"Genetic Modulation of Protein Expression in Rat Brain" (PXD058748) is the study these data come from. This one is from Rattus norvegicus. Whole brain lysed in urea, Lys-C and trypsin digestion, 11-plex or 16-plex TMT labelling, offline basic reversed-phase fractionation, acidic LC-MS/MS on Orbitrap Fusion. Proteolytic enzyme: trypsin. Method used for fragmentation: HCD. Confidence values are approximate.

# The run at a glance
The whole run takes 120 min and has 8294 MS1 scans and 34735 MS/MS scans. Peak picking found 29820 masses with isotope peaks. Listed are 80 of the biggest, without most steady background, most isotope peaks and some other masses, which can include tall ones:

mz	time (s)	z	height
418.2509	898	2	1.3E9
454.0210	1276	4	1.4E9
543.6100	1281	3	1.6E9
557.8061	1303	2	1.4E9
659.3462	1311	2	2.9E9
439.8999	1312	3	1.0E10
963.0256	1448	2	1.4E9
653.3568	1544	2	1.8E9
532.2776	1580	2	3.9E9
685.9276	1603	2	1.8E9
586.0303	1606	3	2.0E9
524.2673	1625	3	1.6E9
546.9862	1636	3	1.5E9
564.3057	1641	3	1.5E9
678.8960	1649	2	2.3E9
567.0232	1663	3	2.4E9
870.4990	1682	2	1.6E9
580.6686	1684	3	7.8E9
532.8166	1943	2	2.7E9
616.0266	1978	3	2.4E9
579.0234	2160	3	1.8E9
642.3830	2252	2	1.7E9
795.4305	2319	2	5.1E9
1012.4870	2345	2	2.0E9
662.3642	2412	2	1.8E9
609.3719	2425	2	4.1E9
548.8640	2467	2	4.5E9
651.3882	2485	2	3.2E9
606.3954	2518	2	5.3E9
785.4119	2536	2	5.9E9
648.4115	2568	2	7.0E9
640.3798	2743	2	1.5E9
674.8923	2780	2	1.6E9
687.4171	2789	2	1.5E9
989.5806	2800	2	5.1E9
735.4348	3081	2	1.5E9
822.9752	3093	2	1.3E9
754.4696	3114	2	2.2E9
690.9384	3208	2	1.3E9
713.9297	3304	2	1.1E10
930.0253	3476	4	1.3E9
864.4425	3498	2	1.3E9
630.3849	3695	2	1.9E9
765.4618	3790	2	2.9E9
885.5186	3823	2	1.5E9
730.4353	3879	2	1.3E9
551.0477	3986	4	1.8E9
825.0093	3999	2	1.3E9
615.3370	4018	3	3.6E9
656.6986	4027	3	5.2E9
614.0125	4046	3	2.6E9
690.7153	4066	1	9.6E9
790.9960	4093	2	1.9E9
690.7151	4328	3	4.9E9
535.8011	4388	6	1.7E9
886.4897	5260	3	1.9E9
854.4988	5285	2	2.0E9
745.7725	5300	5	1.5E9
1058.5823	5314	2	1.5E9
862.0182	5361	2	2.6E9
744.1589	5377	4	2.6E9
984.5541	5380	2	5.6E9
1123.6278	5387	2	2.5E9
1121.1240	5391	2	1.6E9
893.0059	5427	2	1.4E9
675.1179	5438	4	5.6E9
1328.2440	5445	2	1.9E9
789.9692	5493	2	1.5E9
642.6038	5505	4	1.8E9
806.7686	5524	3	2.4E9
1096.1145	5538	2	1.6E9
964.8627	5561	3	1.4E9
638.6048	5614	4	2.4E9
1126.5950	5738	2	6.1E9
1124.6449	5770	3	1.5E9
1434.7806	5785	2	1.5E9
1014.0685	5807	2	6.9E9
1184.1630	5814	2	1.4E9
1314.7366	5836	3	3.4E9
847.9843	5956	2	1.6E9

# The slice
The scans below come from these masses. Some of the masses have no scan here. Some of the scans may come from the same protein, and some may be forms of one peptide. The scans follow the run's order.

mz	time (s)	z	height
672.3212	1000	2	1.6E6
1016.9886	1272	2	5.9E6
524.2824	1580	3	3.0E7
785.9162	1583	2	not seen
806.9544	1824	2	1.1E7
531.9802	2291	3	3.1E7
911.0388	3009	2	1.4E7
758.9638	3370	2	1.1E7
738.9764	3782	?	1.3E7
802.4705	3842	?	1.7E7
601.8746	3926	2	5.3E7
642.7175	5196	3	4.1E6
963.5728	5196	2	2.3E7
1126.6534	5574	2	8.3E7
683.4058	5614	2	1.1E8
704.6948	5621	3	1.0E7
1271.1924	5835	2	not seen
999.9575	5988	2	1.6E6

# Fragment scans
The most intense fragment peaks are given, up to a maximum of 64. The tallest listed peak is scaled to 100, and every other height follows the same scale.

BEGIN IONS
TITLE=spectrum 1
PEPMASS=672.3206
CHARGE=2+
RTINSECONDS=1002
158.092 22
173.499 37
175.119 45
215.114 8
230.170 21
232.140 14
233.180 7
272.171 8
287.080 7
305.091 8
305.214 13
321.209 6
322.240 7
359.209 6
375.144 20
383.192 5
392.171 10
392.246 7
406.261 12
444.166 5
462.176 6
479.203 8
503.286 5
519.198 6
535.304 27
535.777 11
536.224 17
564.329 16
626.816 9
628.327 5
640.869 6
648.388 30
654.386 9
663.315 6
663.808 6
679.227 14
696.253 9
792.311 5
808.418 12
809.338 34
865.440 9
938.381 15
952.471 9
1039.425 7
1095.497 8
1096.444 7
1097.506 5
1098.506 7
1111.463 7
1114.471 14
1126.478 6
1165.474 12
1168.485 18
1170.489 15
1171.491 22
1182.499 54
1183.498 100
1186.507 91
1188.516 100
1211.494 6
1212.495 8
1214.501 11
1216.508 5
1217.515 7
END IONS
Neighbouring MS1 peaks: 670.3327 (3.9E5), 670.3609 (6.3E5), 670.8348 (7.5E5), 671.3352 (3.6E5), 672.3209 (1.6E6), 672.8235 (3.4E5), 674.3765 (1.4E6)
Assignments: y1+ (175.119) | y7+ (809.338) | b3+ (648.388) | b2+ (535.304) | y1-NH3+ (158.092) | y3-NH3+ (375.144) | y5+ (536.224) | y8+ (938.381) | y6-NH3+ (679.227) | y2+ (232.140) | whole tag (305.214) | b4+ (808.418) | b1+ (406.261) | y3+ (392.171) | y6+ (696.253) | b5+ (865.440) | b6+ (952.471) | y2-NH3+ (215.114) | internal C(+57.02)GS (305.091) | y4+ (479.203) | internal C(+57.02)GS-H2O (287.080) | y4-NH3+ (462.176) | y5-NH3+ (519.198) | parent-NH3++ (663.808) | parent-H2O++ (663.315) | y7-NH3+ (792.311)
Proposed sequence: (+304.21)-TELC(+57.02)GSC(+57.02)GR - 0.99

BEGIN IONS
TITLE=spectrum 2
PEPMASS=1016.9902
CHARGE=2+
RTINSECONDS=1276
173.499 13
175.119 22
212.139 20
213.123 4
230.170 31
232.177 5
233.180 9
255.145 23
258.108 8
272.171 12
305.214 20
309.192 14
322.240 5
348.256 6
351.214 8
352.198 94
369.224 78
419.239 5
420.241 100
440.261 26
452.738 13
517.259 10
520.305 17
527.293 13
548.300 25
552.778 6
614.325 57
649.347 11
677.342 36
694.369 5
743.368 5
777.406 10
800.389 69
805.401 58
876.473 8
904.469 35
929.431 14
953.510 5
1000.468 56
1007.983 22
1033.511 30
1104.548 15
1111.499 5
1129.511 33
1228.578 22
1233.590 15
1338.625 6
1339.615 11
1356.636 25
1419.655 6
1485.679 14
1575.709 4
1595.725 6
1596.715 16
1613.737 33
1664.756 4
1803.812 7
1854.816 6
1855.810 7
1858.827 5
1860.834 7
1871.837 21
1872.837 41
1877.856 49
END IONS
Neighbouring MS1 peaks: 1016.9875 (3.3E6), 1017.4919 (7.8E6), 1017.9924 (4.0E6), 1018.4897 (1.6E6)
Assignments: b1+ (420.241) | y3-NH3+ (352.198) | y3+ (369.224) | y8+ (800.389) | b4+ (805.401) | y6+ (614.325) | y10+ (1000.468) | b3+ (677.342) | b5+ (904.469) | y11+ (1129.511) | y15+ (1613.737) | b6+ (1033.511) | y4+ (440.261) | y13+ (1356.636) | b2+ (548.300) | y2-NH3+ (255.145) | y12+ (1228.578) | y1+ (175.119) | parent-H2O++ (1007.983) | whole tag (305.214) | a2+ (520.305) | y15-NH3+ (1596.715) | b7+ (1104.548) | b8+ (1233.590) | y14+ (1485.679) | y9+ (929.431) | y5+ (527.293) | y2+ (272.171) | y13-NH3+ (1339.615) | a3+ (649.347) | a4+ (777.406) | y3-H2O+ (351.214) | internal QE (258.108) | a5+ (876.473) | b10+ (1419.655) | y13-H2O+ (1338.625) | y15-H2O+ (1595.725) | y11-H2O+ (1111.499) | y7+ (743.368) | b12-H2O+ (1575.709) | b13+ (1664.756)
Proposed sequence: (+304.21)-DQEQVEAEGESSAPPR - 0.99

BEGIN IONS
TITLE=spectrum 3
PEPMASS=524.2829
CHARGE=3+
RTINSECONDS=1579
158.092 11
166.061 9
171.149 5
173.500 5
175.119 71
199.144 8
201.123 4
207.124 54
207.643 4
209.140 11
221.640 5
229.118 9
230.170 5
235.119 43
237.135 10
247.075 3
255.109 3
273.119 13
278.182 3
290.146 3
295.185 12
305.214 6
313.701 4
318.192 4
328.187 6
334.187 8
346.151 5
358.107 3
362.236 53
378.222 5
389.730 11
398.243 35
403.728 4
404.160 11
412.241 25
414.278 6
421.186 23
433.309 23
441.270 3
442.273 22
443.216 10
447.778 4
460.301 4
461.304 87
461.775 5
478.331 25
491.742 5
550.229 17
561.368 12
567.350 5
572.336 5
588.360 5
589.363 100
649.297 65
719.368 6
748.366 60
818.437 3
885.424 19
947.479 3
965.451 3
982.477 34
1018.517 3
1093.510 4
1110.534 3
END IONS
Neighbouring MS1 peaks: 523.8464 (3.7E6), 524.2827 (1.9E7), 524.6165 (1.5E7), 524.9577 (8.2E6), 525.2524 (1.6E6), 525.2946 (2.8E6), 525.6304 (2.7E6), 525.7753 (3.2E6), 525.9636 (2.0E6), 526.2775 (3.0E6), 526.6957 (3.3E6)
Assignments: b3+ (589.363) | b2+ (461.304) | y1+ (175.119) | y5+ (649.297) | y6+ (748.366) | internal PH-CO (207.124) | b1+ (362.236) | internal PH (235.119) | y8+ (982.477) | b5++ (412.241) | y3+ (421.186) | a2+ (433.309) | y7+ (885.424) | y4+ (550.229) | y2-NH3+ (273.119) | a3+ (561.368) | internal HV-CO (209.140) | y3-NH3+ (404.160) | y1-NH3+ (158.092) | y7++ (443.216) | internal HV (237.135) | internal VE (229.118) | internal PHV (334.187) | internal VV (199.144) | whole tag (305.214) | internal VVE (328.187) | y8++ (491.742) | b3-NH3+ (572.336) | b6++ (461.775) | internal VV-CO (171.149) | y9-NH3+ (1093.510) | b5-NH3++ (403.728) | internal VE-CO (201.123) | y2+ (290.146) | y9+ (1110.534) | internal MD (247.075) | y8-NH3+ (965.451)
Proposed sequence: (+304.21)-GVQPHVVEMDR - 0.99
Another precursor seems to contribute: (+304.21)-HIAEVSQEVTR (3+), giving y6+ (719.368) | y7+ (818.437) | y8+ (947.479) | y9+ (1018.517)

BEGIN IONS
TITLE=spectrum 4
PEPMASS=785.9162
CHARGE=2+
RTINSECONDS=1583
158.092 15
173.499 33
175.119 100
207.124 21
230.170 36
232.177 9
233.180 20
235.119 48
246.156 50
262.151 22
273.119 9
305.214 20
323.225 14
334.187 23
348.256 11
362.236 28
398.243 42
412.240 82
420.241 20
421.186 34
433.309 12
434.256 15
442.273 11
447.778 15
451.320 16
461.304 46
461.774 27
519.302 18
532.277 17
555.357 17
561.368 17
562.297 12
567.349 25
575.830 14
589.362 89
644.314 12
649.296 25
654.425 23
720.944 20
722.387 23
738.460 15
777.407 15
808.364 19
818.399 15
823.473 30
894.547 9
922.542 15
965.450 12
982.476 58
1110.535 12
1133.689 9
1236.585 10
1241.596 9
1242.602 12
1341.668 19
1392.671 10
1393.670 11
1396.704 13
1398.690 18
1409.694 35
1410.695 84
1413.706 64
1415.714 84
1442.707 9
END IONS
The same neutral mass as scan 3, in a different charge state and at about the same time. Shared peaks include that scan's b3+, b5++, b6++, y1+, y3+, y5+, y8+ and y9+.
Assignments: y1+ (175.119) | b3+ (589.362) | b5++ (412.240) | y8+ (982.476) | b2+ (461.304) | y3+ (421.186) | b5+ (823.473) | b1+ (362.236) | b6++ (461.774) | y5+ (649.296) | internal PHV (334.187) | whole tag (305.214) | a3+ (561.368) | y1-NH3+ (158.092) | b6+ (922.542) | parent-NH3++ (777.407) | b8++ (575.830) | y8-NH3+ (965.450) | a2+ (433.309) | y9+ (1110.535) | internal PHVVE (562.297) | y2-NH3+ (273.119) | a6+ (894.547)
Proposed sequence: (+304.21)-GVQPHVVEMDR - 0.99

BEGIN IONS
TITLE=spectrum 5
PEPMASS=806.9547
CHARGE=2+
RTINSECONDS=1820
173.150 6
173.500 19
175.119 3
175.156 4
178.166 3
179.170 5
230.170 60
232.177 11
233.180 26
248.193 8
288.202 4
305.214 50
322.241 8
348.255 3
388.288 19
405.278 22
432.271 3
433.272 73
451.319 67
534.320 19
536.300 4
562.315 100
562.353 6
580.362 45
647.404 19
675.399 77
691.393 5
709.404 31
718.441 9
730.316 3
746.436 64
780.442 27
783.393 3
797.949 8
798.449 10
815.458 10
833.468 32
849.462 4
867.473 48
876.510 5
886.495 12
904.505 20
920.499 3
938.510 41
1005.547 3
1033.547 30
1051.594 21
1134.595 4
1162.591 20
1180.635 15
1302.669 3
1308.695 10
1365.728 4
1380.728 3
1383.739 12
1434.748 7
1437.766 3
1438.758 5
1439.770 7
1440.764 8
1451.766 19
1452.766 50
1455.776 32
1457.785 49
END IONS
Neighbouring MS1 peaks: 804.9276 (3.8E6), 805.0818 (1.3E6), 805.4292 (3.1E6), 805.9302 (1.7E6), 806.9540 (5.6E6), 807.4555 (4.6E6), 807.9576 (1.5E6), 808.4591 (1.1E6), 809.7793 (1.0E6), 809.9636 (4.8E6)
Assignments: b2+ (562.315) | b3+ (675.399) | b1+ (433.272) | y1+ (451.319) | b4+ (746.436) | whole tag (305.214) | y5+ (867.473) | y2+ (580.362) | y6+ (938.510) | b5+ (833.468) | y3+ (709.404) | b7+ (1033.547) | y4+ (780.442) | a1+ (405.278) | y7+ (1051.594) | b8+ (1162.591) | b6+ (904.505) | a2+ (534.320) | a3+ (647.404) | y8+ (1180.635) | b6-H2O+ (886.495) | b5-H2O+ (815.458) | parent-NH3++ (798.449) | a4+ (718.441) | parent-H2O++ (797.949) | y2-H2O+ (562.353) | y3-H2O+ (691.393) | a6+ (876.510) | a8+ (1134.595) | y5-H2O+ (849.462) | a7+ (1005.547) | y6-H2O+ (920.499)
Proposed sequence: (+304.21)-QELASAEEK(+304.21) - 0.99

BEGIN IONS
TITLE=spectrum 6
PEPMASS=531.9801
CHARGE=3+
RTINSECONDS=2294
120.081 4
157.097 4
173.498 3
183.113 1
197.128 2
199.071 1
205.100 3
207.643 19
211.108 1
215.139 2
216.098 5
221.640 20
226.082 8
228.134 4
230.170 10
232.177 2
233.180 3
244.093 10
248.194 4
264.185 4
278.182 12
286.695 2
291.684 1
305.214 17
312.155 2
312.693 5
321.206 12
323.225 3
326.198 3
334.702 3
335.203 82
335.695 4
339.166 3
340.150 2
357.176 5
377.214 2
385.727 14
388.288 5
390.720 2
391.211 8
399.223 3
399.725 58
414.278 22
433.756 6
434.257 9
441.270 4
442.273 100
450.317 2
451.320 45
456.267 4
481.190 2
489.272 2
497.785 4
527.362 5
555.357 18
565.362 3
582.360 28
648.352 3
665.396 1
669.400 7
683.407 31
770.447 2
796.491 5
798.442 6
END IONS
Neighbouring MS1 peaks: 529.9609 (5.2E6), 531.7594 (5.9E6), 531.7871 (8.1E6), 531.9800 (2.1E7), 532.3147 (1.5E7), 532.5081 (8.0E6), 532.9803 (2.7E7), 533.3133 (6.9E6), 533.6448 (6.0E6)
Assignments: b1+ (442.273) | b3++ (335.203) | b4++ (399.725) | y1+ (451.320) | y3+ (683.407) | y2+ (582.360) | a1+ (414.278) | b1++ (221.640) | b2+ (555.357) | whole tag (305.214) | b2++ (278.182) | internal NE (244.093) | b4-NH3++ (391.211) | internal NE-H2O (226.082) | b3+ (669.400) | b4+ (798.442) | internal INE (357.176) | a2+ (527.362) | y4+ (796.491) | internal NE-CO (216.098) | internal IN (228.134) | b5++ (456.267) | b6-H2O++ (497.785) | internal INE-H2O (339.166) | b3-H2O++ (326.198) | b4-H2O++ (390.720) | internal LT (215.139) | a4+ (770.447) | internal LT-H2O (197.128) | y3-H2O+ (665.396) | y2++ (291.684)
Proposed sequence: (+304.21)-HINELTMK(+304.21) - 0.99

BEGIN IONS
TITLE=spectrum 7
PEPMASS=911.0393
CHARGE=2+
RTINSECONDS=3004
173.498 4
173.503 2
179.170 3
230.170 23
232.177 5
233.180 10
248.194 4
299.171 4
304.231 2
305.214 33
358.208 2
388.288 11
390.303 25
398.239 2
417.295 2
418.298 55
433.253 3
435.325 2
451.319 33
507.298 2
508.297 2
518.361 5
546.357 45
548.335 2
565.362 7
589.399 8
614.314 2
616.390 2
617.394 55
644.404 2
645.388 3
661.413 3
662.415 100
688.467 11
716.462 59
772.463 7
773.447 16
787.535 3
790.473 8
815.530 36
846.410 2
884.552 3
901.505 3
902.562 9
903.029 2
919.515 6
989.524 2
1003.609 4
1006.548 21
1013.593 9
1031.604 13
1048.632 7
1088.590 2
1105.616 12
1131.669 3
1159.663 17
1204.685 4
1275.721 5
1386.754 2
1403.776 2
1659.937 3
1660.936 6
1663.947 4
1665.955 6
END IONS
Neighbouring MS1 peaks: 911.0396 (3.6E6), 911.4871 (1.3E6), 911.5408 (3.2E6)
Assignments: y3+ (662.415) | b4+ (716.462) | b3+ (617.394) | b1+ (418.298) | b2+ (546.357) | b5+ (815.530) | y1+ (451.319) | whole tag (305.214) | a1+ (390.303) | y6+ (1006.548) | b8+ (1159.663) | y4-NH3+ (773.447) | b7+ (1031.604) | y7+ (1105.616) | a4+ (688.467) | b6+ (902.562) | b7-H2O+ (1013.593) | a3+ (589.399) | y4+ (790.473) | y2+ (565.362) | y4-H2O+ (772.463) | y5+ (919.515) | a2+ (518.361) | y9+ (1275.721) | y8+ (1204.685) | internal QAV (299.171) | a7+ (1003.609) | b6-H2O+ (884.552) | a5+ (787.535) | y5-H2O+ (901.505) | y3-NH3+ (645.388) | a8+ (1131.669) | y7-NH3+ (1088.590) | y6-NH3+ (989.524) | y10-NH3+ (1386.754) | internal QAVV (398.239) | y2-NH3+ (548.335) | y3-H2O+ (644.404) | y10+ (1403.776)
Proposed sequence: (+304.21)-LQAVVSEQPNK(+304.21) - 0.99

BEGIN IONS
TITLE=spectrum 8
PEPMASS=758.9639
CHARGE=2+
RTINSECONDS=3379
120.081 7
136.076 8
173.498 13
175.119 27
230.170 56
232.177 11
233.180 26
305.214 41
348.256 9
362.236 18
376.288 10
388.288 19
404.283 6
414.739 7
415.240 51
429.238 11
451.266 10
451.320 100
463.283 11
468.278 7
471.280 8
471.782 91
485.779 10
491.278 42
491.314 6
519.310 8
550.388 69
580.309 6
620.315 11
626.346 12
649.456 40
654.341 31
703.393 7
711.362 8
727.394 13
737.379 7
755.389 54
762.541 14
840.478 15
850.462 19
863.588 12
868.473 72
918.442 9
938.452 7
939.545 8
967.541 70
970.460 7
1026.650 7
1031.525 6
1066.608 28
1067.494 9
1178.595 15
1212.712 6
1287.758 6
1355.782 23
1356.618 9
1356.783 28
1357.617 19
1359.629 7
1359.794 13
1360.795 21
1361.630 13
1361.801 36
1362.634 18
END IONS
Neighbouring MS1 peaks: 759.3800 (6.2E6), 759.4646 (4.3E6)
Assignments: y1+ (451.320) | b5+ (868.473) | b6+ (967.541) | y2+ (550.388) | b4+ (755.389) | b2+ (491.278) | whole tag (305.214) | y3+ (649.456) | b3+ (654.341) | b7+ (1066.608) | b5-H2O+ (850.462) | b1+ (362.236) | a5+ (840.478) | y4+ (762.541) | a4+ (727.394) | a3+ (626.346) | y5+ (863.588) | a2+ (463.283) | a6+ (939.545) | immonium Y (136.076) | b4-H2O+ (737.379) | y6+ (1026.650)
Proposed sequence: (+304.21)-GEYTLVVK(+304.21) - 0.99

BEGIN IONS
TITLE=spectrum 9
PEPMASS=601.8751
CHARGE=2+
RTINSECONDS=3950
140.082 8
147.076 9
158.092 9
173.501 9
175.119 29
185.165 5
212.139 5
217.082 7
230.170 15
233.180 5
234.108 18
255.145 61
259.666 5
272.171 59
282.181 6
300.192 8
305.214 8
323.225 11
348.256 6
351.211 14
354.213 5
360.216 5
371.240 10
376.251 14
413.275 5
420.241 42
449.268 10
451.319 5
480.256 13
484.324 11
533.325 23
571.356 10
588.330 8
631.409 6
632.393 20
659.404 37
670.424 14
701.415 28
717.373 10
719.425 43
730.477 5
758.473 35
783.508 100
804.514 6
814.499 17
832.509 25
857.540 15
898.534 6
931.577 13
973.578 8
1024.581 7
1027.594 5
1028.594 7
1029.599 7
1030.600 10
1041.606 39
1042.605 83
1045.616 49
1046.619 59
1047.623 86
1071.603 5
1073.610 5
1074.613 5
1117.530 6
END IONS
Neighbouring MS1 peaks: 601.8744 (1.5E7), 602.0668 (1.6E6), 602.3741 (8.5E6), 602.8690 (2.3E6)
Assignments: y7+ (783.508) | y2-NH3+ (255.145) | y2+ (272.171) | b4+ (719.425) | b1+ (420.241) | y1+ (175.119) | b4-H2O+ (701.415) | b5+ (832.509) | b2+ (533.325) | b3+ (632.393) | b5-H2O+ (814.499) | y6+ (670.424) | b6+ (931.577) | y4+ (484.324) | y3+ (371.240) | y5+ (571.356) | y1-NH3+ (158.092) | whole tag (305.214) | internal IVS (300.192) | internal IVS-H2O (282.181) | a5+ (804.514) | y3-NH3+ (354.213) | internal IVSL (413.275)
Proposed sequence: (+304.21)-DIVSLVPR - 0.99

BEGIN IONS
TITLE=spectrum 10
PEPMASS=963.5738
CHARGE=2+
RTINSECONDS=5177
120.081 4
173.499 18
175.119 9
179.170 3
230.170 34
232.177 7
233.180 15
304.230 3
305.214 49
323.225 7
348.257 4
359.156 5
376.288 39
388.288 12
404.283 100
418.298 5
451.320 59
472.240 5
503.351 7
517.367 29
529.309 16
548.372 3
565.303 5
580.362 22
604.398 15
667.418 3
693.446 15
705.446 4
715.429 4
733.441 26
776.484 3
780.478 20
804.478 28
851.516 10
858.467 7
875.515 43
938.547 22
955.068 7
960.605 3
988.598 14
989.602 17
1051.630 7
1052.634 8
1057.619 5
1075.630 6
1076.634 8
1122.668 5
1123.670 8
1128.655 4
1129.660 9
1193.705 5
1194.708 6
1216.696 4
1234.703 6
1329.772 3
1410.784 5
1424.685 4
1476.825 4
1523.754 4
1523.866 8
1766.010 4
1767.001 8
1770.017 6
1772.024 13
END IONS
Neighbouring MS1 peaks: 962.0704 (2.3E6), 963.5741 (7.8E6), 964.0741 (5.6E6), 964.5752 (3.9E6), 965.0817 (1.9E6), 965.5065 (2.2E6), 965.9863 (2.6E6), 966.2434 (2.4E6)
Assignments: b1+ (404.283) | y1+ (451.320) | whole tag (305.214) | b6+ (875.515) | a1+ (376.288) | b2+ (517.367) | b5+ (804.478) | b4+ (733.441) | y2+ (580.362) | y6+ (938.547) | y4+ (780.478) | b7+ M+1 (989.602) | y3+ (693.446) | b3+ (604.398) | b7+ (988.598) | y5+ (851.516) | y7+ M+1 (1052.634) | b8+ M+1 (1076.634) | parent-NH3++ (955.068) | y7+ (1051.630) | b8+ (1075.630) | y9+ M+1 (1194.708) | y8+ (1122.668) | internal SEAA (359.156) | y9+ (1193.705) | b8-H2O+ (1057.619) | a4+ (705.446) | b9-H2O+ (1128.655) | b4-H2O+ (715.429) | a7+ (960.605) | a5+ (776.484)
Proposed sequence: (+304.21)-VLSEAAISASLEK(+304.21) - 0.99

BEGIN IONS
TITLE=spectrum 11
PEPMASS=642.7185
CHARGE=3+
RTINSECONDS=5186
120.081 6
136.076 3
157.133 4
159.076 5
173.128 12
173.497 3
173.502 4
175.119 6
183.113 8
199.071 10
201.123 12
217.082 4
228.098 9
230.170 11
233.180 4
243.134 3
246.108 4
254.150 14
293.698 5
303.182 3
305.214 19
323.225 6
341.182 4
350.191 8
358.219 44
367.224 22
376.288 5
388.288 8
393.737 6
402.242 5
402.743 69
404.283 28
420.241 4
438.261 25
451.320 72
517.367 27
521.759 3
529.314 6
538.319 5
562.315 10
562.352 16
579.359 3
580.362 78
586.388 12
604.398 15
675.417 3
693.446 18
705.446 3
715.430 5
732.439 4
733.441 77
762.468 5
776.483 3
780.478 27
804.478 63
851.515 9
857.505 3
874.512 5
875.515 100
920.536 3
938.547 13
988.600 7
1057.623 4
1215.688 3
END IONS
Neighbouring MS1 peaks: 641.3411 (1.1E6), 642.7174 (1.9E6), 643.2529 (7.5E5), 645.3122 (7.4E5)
Same neutral mass as scan 10, at another charge and at about the same time. The peaks in common include that scan's b6+, b7+, y1+, y2+, y3+, y4+, y5+ and y6+.
Assignments: b6+ (875.515) | y2+ (580.362) | b4+ (733.441) | y1+ (451.320) | b5+ (804.478) | b1+ (404.283) | b2+ (517.367) | y4+ (780.478) | whole tag (305.214) | y3+ (693.446) | y2-H2O+ (562.352) | b3+ (604.398) | y6+ (938.547) | internal LS (201.123) | b3-H2O+ (586.388) | internal LS-CO (173.128) | internal SE-H2O (199.071) | internal SAS-H2O (228.098) | y5+ (851.515) | internal LS-H2O (183.113) | b7+ (988.600) | a1+ (376.288) | b4-H2O+ (715.430) | internal SA (159.076) | y4-H2O+ (762.468) | internal SE (217.082) | b8-H2O+ (1057.623) | internal SAS (246.108) | a4+ (705.446) | internal LE (243.134) | a5+ (776.483) | b10-H2O+ (1215.688) | b6-H2O+ (857.505) | y6-H2O+ (920.536)
Proposed sequence: (+304.21)-VLSEAAISASLEK(+304.21) - 0.99

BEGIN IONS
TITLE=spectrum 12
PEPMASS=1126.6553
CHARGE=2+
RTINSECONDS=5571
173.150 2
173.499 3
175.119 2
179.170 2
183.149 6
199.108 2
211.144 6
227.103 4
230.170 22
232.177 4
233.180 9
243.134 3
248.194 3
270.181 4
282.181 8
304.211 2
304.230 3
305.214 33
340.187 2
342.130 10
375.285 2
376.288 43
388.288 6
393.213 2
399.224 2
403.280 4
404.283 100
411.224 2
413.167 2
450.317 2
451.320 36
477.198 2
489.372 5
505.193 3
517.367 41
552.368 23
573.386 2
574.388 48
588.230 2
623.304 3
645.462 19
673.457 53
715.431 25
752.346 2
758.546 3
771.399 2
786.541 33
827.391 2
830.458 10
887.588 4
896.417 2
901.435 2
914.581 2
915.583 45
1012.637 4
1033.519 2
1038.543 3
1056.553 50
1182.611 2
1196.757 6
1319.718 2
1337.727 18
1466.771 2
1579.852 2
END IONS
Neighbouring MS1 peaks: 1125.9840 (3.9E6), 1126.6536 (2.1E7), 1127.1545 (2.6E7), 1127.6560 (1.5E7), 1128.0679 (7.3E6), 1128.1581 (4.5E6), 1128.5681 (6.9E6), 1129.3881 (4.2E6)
Assignments: b1+ (404.283) | b4+ (673.457) | y6+ (1056.553) | b3+ (574.388) | b6+ (915.583) | a1+ (376.288) | b2+ (517.367) | y1+ (451.320) | whole tag (305.214) | b5+ (786.541) | y3+ (715.431) | y2+ (552.368) | a4+ (645.462) | y9+ (1337.727) | internal PED (342.130) | y4+ (830.458) | internal PLA (282.181) | b9+ (1196.757) | internal PL-CO (183.149) | internal PL (211.144) | a2+ (489.372) | internal IGV (270.181) | b7+ (1012.637) | a6+ (887.588) | internal EP (227.103) | internal LE (243.134) | a5+ (758.546) | y6-H2O+ (1038.543) | internal PLAPED (623.304) | internal PEDY (505.193) | internal LEP (340.187) | internal APED (413.167) | internal GVLE (399.224) | internal EP-CO (199.108) | y10+ (1466.771) | y11+ (1579.852) | internal EPLA (411.224) | y9-H2O+ (1319.718)
Proposed sequence: (+304.21)-VIGVLEPLAPEDYTK(+304.21) - 0.99

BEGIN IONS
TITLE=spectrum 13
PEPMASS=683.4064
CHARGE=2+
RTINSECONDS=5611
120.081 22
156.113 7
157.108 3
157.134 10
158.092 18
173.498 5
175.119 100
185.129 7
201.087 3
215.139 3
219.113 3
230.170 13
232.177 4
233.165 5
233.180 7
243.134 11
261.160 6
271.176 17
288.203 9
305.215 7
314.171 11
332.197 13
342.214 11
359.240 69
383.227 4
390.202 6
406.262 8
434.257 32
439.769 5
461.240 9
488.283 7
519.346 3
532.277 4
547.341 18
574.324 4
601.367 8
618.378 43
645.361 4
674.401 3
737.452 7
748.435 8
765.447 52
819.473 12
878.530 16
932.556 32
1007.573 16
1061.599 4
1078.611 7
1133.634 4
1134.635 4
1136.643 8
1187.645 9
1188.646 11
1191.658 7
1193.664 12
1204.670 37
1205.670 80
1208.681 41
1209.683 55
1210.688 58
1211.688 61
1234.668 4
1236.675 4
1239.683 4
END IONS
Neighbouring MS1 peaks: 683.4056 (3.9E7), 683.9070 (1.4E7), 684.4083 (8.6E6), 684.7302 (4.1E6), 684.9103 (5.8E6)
Assignments: y1+ (175.119) | y3+ (359.240) | b4+ (765.447) | b3+ (618.378) | y8+ (932.556) | b1+ (434.257) | immonium F (120.081) | b2+ (547.341) | y1-NH3+ (158.092) | y2-NH3+ (271.176) | b6+ (1007.573) | b5+ (878.530) | internal LAF (332.197) | y7+ (819.473) | internal LEA (314.171) | internal LE (243.134) | y3-NH3+ (342.214) | internal LA-CO (157.134) | internal AFLE (461.240) | y2+ (288.203) | a1+ (406.262) | y6+ (748.435) | y5+ (601.367) | y4+ (488.283) | b7+ (1078.611) | internal LA (185.129) | a4+ (737.452) | whole tag (305.215) | internal FLE (390.202) | internal FL (261.160) | internal FL-CO (233.165) | y1-H2O+ (157.108) | parent-H2O++ (674.401) | a2+ (519.346) | internal LE-CO (215.139) | internal EA (201.087) | internal AF (219.113)
Proposed sequence: (+304.21)-ELAFLEALR - 0.99

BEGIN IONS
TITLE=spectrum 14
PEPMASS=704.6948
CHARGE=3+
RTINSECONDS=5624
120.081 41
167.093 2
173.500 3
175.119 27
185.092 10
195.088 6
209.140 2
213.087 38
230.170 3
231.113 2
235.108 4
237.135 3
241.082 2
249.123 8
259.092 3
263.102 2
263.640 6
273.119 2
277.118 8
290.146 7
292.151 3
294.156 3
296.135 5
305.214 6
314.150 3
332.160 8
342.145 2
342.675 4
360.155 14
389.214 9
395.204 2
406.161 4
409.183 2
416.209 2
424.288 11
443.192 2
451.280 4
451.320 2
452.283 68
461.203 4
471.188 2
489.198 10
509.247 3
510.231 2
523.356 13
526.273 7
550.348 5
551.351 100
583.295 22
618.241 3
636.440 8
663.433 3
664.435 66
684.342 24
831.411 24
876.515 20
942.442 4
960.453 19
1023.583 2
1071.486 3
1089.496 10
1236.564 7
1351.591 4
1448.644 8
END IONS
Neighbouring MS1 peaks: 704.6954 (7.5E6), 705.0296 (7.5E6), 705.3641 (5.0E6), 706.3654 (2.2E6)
Assignments: b2+ (551.351) | b1+ (452.283) | b3+ (664.435) | immonium F (120.081) | internal PD (213.087) | y1+ (175.119) | y6+ (684.342) | y7+ (831.411) | y5+ (583.295) | b5+ (876.515) | y8+ (960.453) | internal PDF (360.155) | a2+ (523.356) | a1+ (424.288) | internal PD-CO (185.092) | y9+ (1089.496) | internal PDFE (489.198) | y3+ (389.214) | y12+ (1448.644) | internal FT (249.123) | internal FE (277.118) | a3+ (636.440) | y10+ (1236.564) | y2+ (290.146) | y4+ (526.273) | internal GH (195.088) | y4++ (263.640) | whole tag (305.214) | internal TGH (296.135) | y11+ (1351.591) | y8-H2O+ (942.442) | internal FEE (406.161) | y6++ (342.675) | internal DF-CO (235.108) | internal PDFEE (618.241) | internal GHV (294.156) | y5++ (292.151) | y9-H2O+ (1071.486) | internal EE (259.092) | internal HV (237.135) | y4-NH3+ (509.247) | internal TGHV (395.204) | internal GH-CO (167.093) | internal GHVD (409.183) | internal FT-H2O (231.113) | y2-NH3+ (273.119) | internal EE-H2O (241.082) | b6+ (1023.583) | y7++ (416.209) | internal HV-CO (209.140) | internal DF (263.102)
Proposed sequence: (+304.21)-FVIPDFEEFTGHVDR - 0.99

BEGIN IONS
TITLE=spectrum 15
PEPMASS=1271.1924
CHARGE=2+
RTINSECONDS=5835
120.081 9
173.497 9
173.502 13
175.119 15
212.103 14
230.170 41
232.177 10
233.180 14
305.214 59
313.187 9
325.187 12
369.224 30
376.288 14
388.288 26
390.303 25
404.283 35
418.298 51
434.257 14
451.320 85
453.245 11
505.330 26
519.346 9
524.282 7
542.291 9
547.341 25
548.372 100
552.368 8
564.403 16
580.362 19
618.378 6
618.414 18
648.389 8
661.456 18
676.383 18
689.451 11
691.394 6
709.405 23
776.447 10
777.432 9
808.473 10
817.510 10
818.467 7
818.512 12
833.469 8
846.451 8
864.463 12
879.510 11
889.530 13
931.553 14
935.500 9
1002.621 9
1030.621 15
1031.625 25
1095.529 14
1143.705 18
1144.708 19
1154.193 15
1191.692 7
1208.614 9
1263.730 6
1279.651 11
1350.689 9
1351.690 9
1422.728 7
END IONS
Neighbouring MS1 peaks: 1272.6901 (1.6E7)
Assignments: y1+ (451.320) | whole tag (305.214) | b1+ (418.298) | a1+ (390.303) | b2+ (547.341) | y3+ (709.405) | y2+ (580.362) | b3+ (676.383) | b7+ (1095.529) | b5+ (864.463) | b9+ (1279.651) | y5+ (879.510) | y4+ (808.473) | b10+ M+1 (1351.690) | internal ALQ (313.187) | b4+ (777.432) | b10+ (1350.689) | a2+ (519.346) | b6+ (935.500) | b8+ (1208.614) | a3+ (648.389) | b5-H2O+ (846.451) | y8+ (1191.692) | y3-H2O+ (691.394)
Proposed sequence: (+304.21)-LEETSAC(+57.02)LAAALQAVEEK(+304.21) - 0.99

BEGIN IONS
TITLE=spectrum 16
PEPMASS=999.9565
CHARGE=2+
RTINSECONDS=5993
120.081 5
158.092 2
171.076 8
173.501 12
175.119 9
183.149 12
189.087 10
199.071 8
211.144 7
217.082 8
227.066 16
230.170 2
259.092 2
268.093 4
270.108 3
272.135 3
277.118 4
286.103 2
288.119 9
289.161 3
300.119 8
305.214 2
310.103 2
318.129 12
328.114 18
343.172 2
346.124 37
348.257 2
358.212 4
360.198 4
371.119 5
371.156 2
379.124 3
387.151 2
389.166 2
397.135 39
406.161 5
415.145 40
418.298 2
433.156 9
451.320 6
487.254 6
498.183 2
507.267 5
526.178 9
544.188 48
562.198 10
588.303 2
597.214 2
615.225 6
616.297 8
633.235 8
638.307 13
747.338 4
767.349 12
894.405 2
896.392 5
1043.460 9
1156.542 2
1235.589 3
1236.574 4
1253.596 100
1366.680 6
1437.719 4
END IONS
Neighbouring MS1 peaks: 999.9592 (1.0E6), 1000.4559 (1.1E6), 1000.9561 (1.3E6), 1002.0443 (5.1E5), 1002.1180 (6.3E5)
Assignments: y10+ (1253.596) | b5-H2O+ (544.188) | b4-H2O+ (415.145) | b3+ (346.124) | b3-H2O+ (328.114) | b2-H2O+ (227.066) | y5+ (638.307) | a3+ (318.129) | internal IP-CO (183.149) | y6+ (767.349) | b5+ (562.198) | internal TS (189.087) | y1+ (175.119) | y8+ (1043.460) | b4+ (433.156) | internal SEA (288.119) | internal PIFEE (616.297) | b6+ (633.235) | a2+ (217.082) | internal TS-H2O (171.076) | internal IP (211.144) | b6-H2O+ (615.225) | y11+ (1366.680) | internal PIFE (487.254) | immonium F (120.081) | y4+ (507.267) | y7+ (896.392) | internal FEE (406.161) | y12+ (1437.719) | y10-NH3+ (1236.574) | internal PIF (358.212) | internal PIFEEM (747.338) | y3+ (360.198) | internal FE (277.118) | y2-NH3+ (272.135) | internal SEA-H2O (270.108) | y10-H2O+ (1235.589) | y2+ (289.161) | internal EE (259.092) | internal TSEA (389.166) | y1-NH3+ (158.092) | y9+ (1156.542) | y3-NH3+ (343.172)
Proposed sequence: (+42.01)-SDTSEAIPIFEEMFANR - 0.99

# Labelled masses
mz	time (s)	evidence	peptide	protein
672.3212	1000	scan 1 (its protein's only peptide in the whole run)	(+304.21)-TELC(+57.02)GSC(+57.02)GR	Trafd1 (rests on one peptide)
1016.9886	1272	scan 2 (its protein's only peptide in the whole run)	(+304.21)-DQEQVEAEGESSAPPR	Dda1 (rests on one peptide)
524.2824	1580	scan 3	(+304.21)-GVQPHVVEMDR	Nebl
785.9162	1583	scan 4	(+304.21)-GVQPHVVEMDR	Nebl
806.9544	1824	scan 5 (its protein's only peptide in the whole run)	(+304.21)-QELASAEEK(+304.21)	Tmcc3 (rests on one peptide)
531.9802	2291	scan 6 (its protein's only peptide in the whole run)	(+304.21)-HINELTMK(+304.21)	Tbc1d17 (rests on one peptide)
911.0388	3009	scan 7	(+304.21)-LQAVVSEQPNK(+304.21)	Ktn1
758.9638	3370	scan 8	(+304.21)-GEYTLVVK(+304.21)	Flna
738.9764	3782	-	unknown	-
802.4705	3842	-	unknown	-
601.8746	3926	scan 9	(+304.21)-DIVSLVPR	Acsl3
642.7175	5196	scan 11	(+304.21)-VLSEAAISASLEK(+304.21)	Acsl3
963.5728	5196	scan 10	(+304.21)-VLSEAAISASLEK(+304.21)	Acsl3
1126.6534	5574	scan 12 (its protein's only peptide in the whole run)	(+304.21)-VIGVLEPLAPEDYTK(+304.21)	Gfm1 (rests on one peptide)
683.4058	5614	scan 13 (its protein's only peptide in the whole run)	(+304.21)-ELAFLEALR	Pcyt2 (rests on one peptide)
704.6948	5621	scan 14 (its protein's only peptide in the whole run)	(+304.21)-FVIPDFEEFTGHVDR	Gls2 (rests on one peptide)
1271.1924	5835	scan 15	(+304.21)-LEETSAC(+57.02)LAAALQAVEEK(+304.21)	Caskin1
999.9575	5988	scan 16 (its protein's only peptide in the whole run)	(+42.01)-SDTSEAIPIFEEMFANR	Ramac (rests on one peptide)

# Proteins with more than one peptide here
- Scans 9, 10 and 11: 2 peptides of Fatty acid CoA ligase Acsl3 (Acsl3, Q63151). These scans cover residues 223-230 and 661-673 of its 720 residues.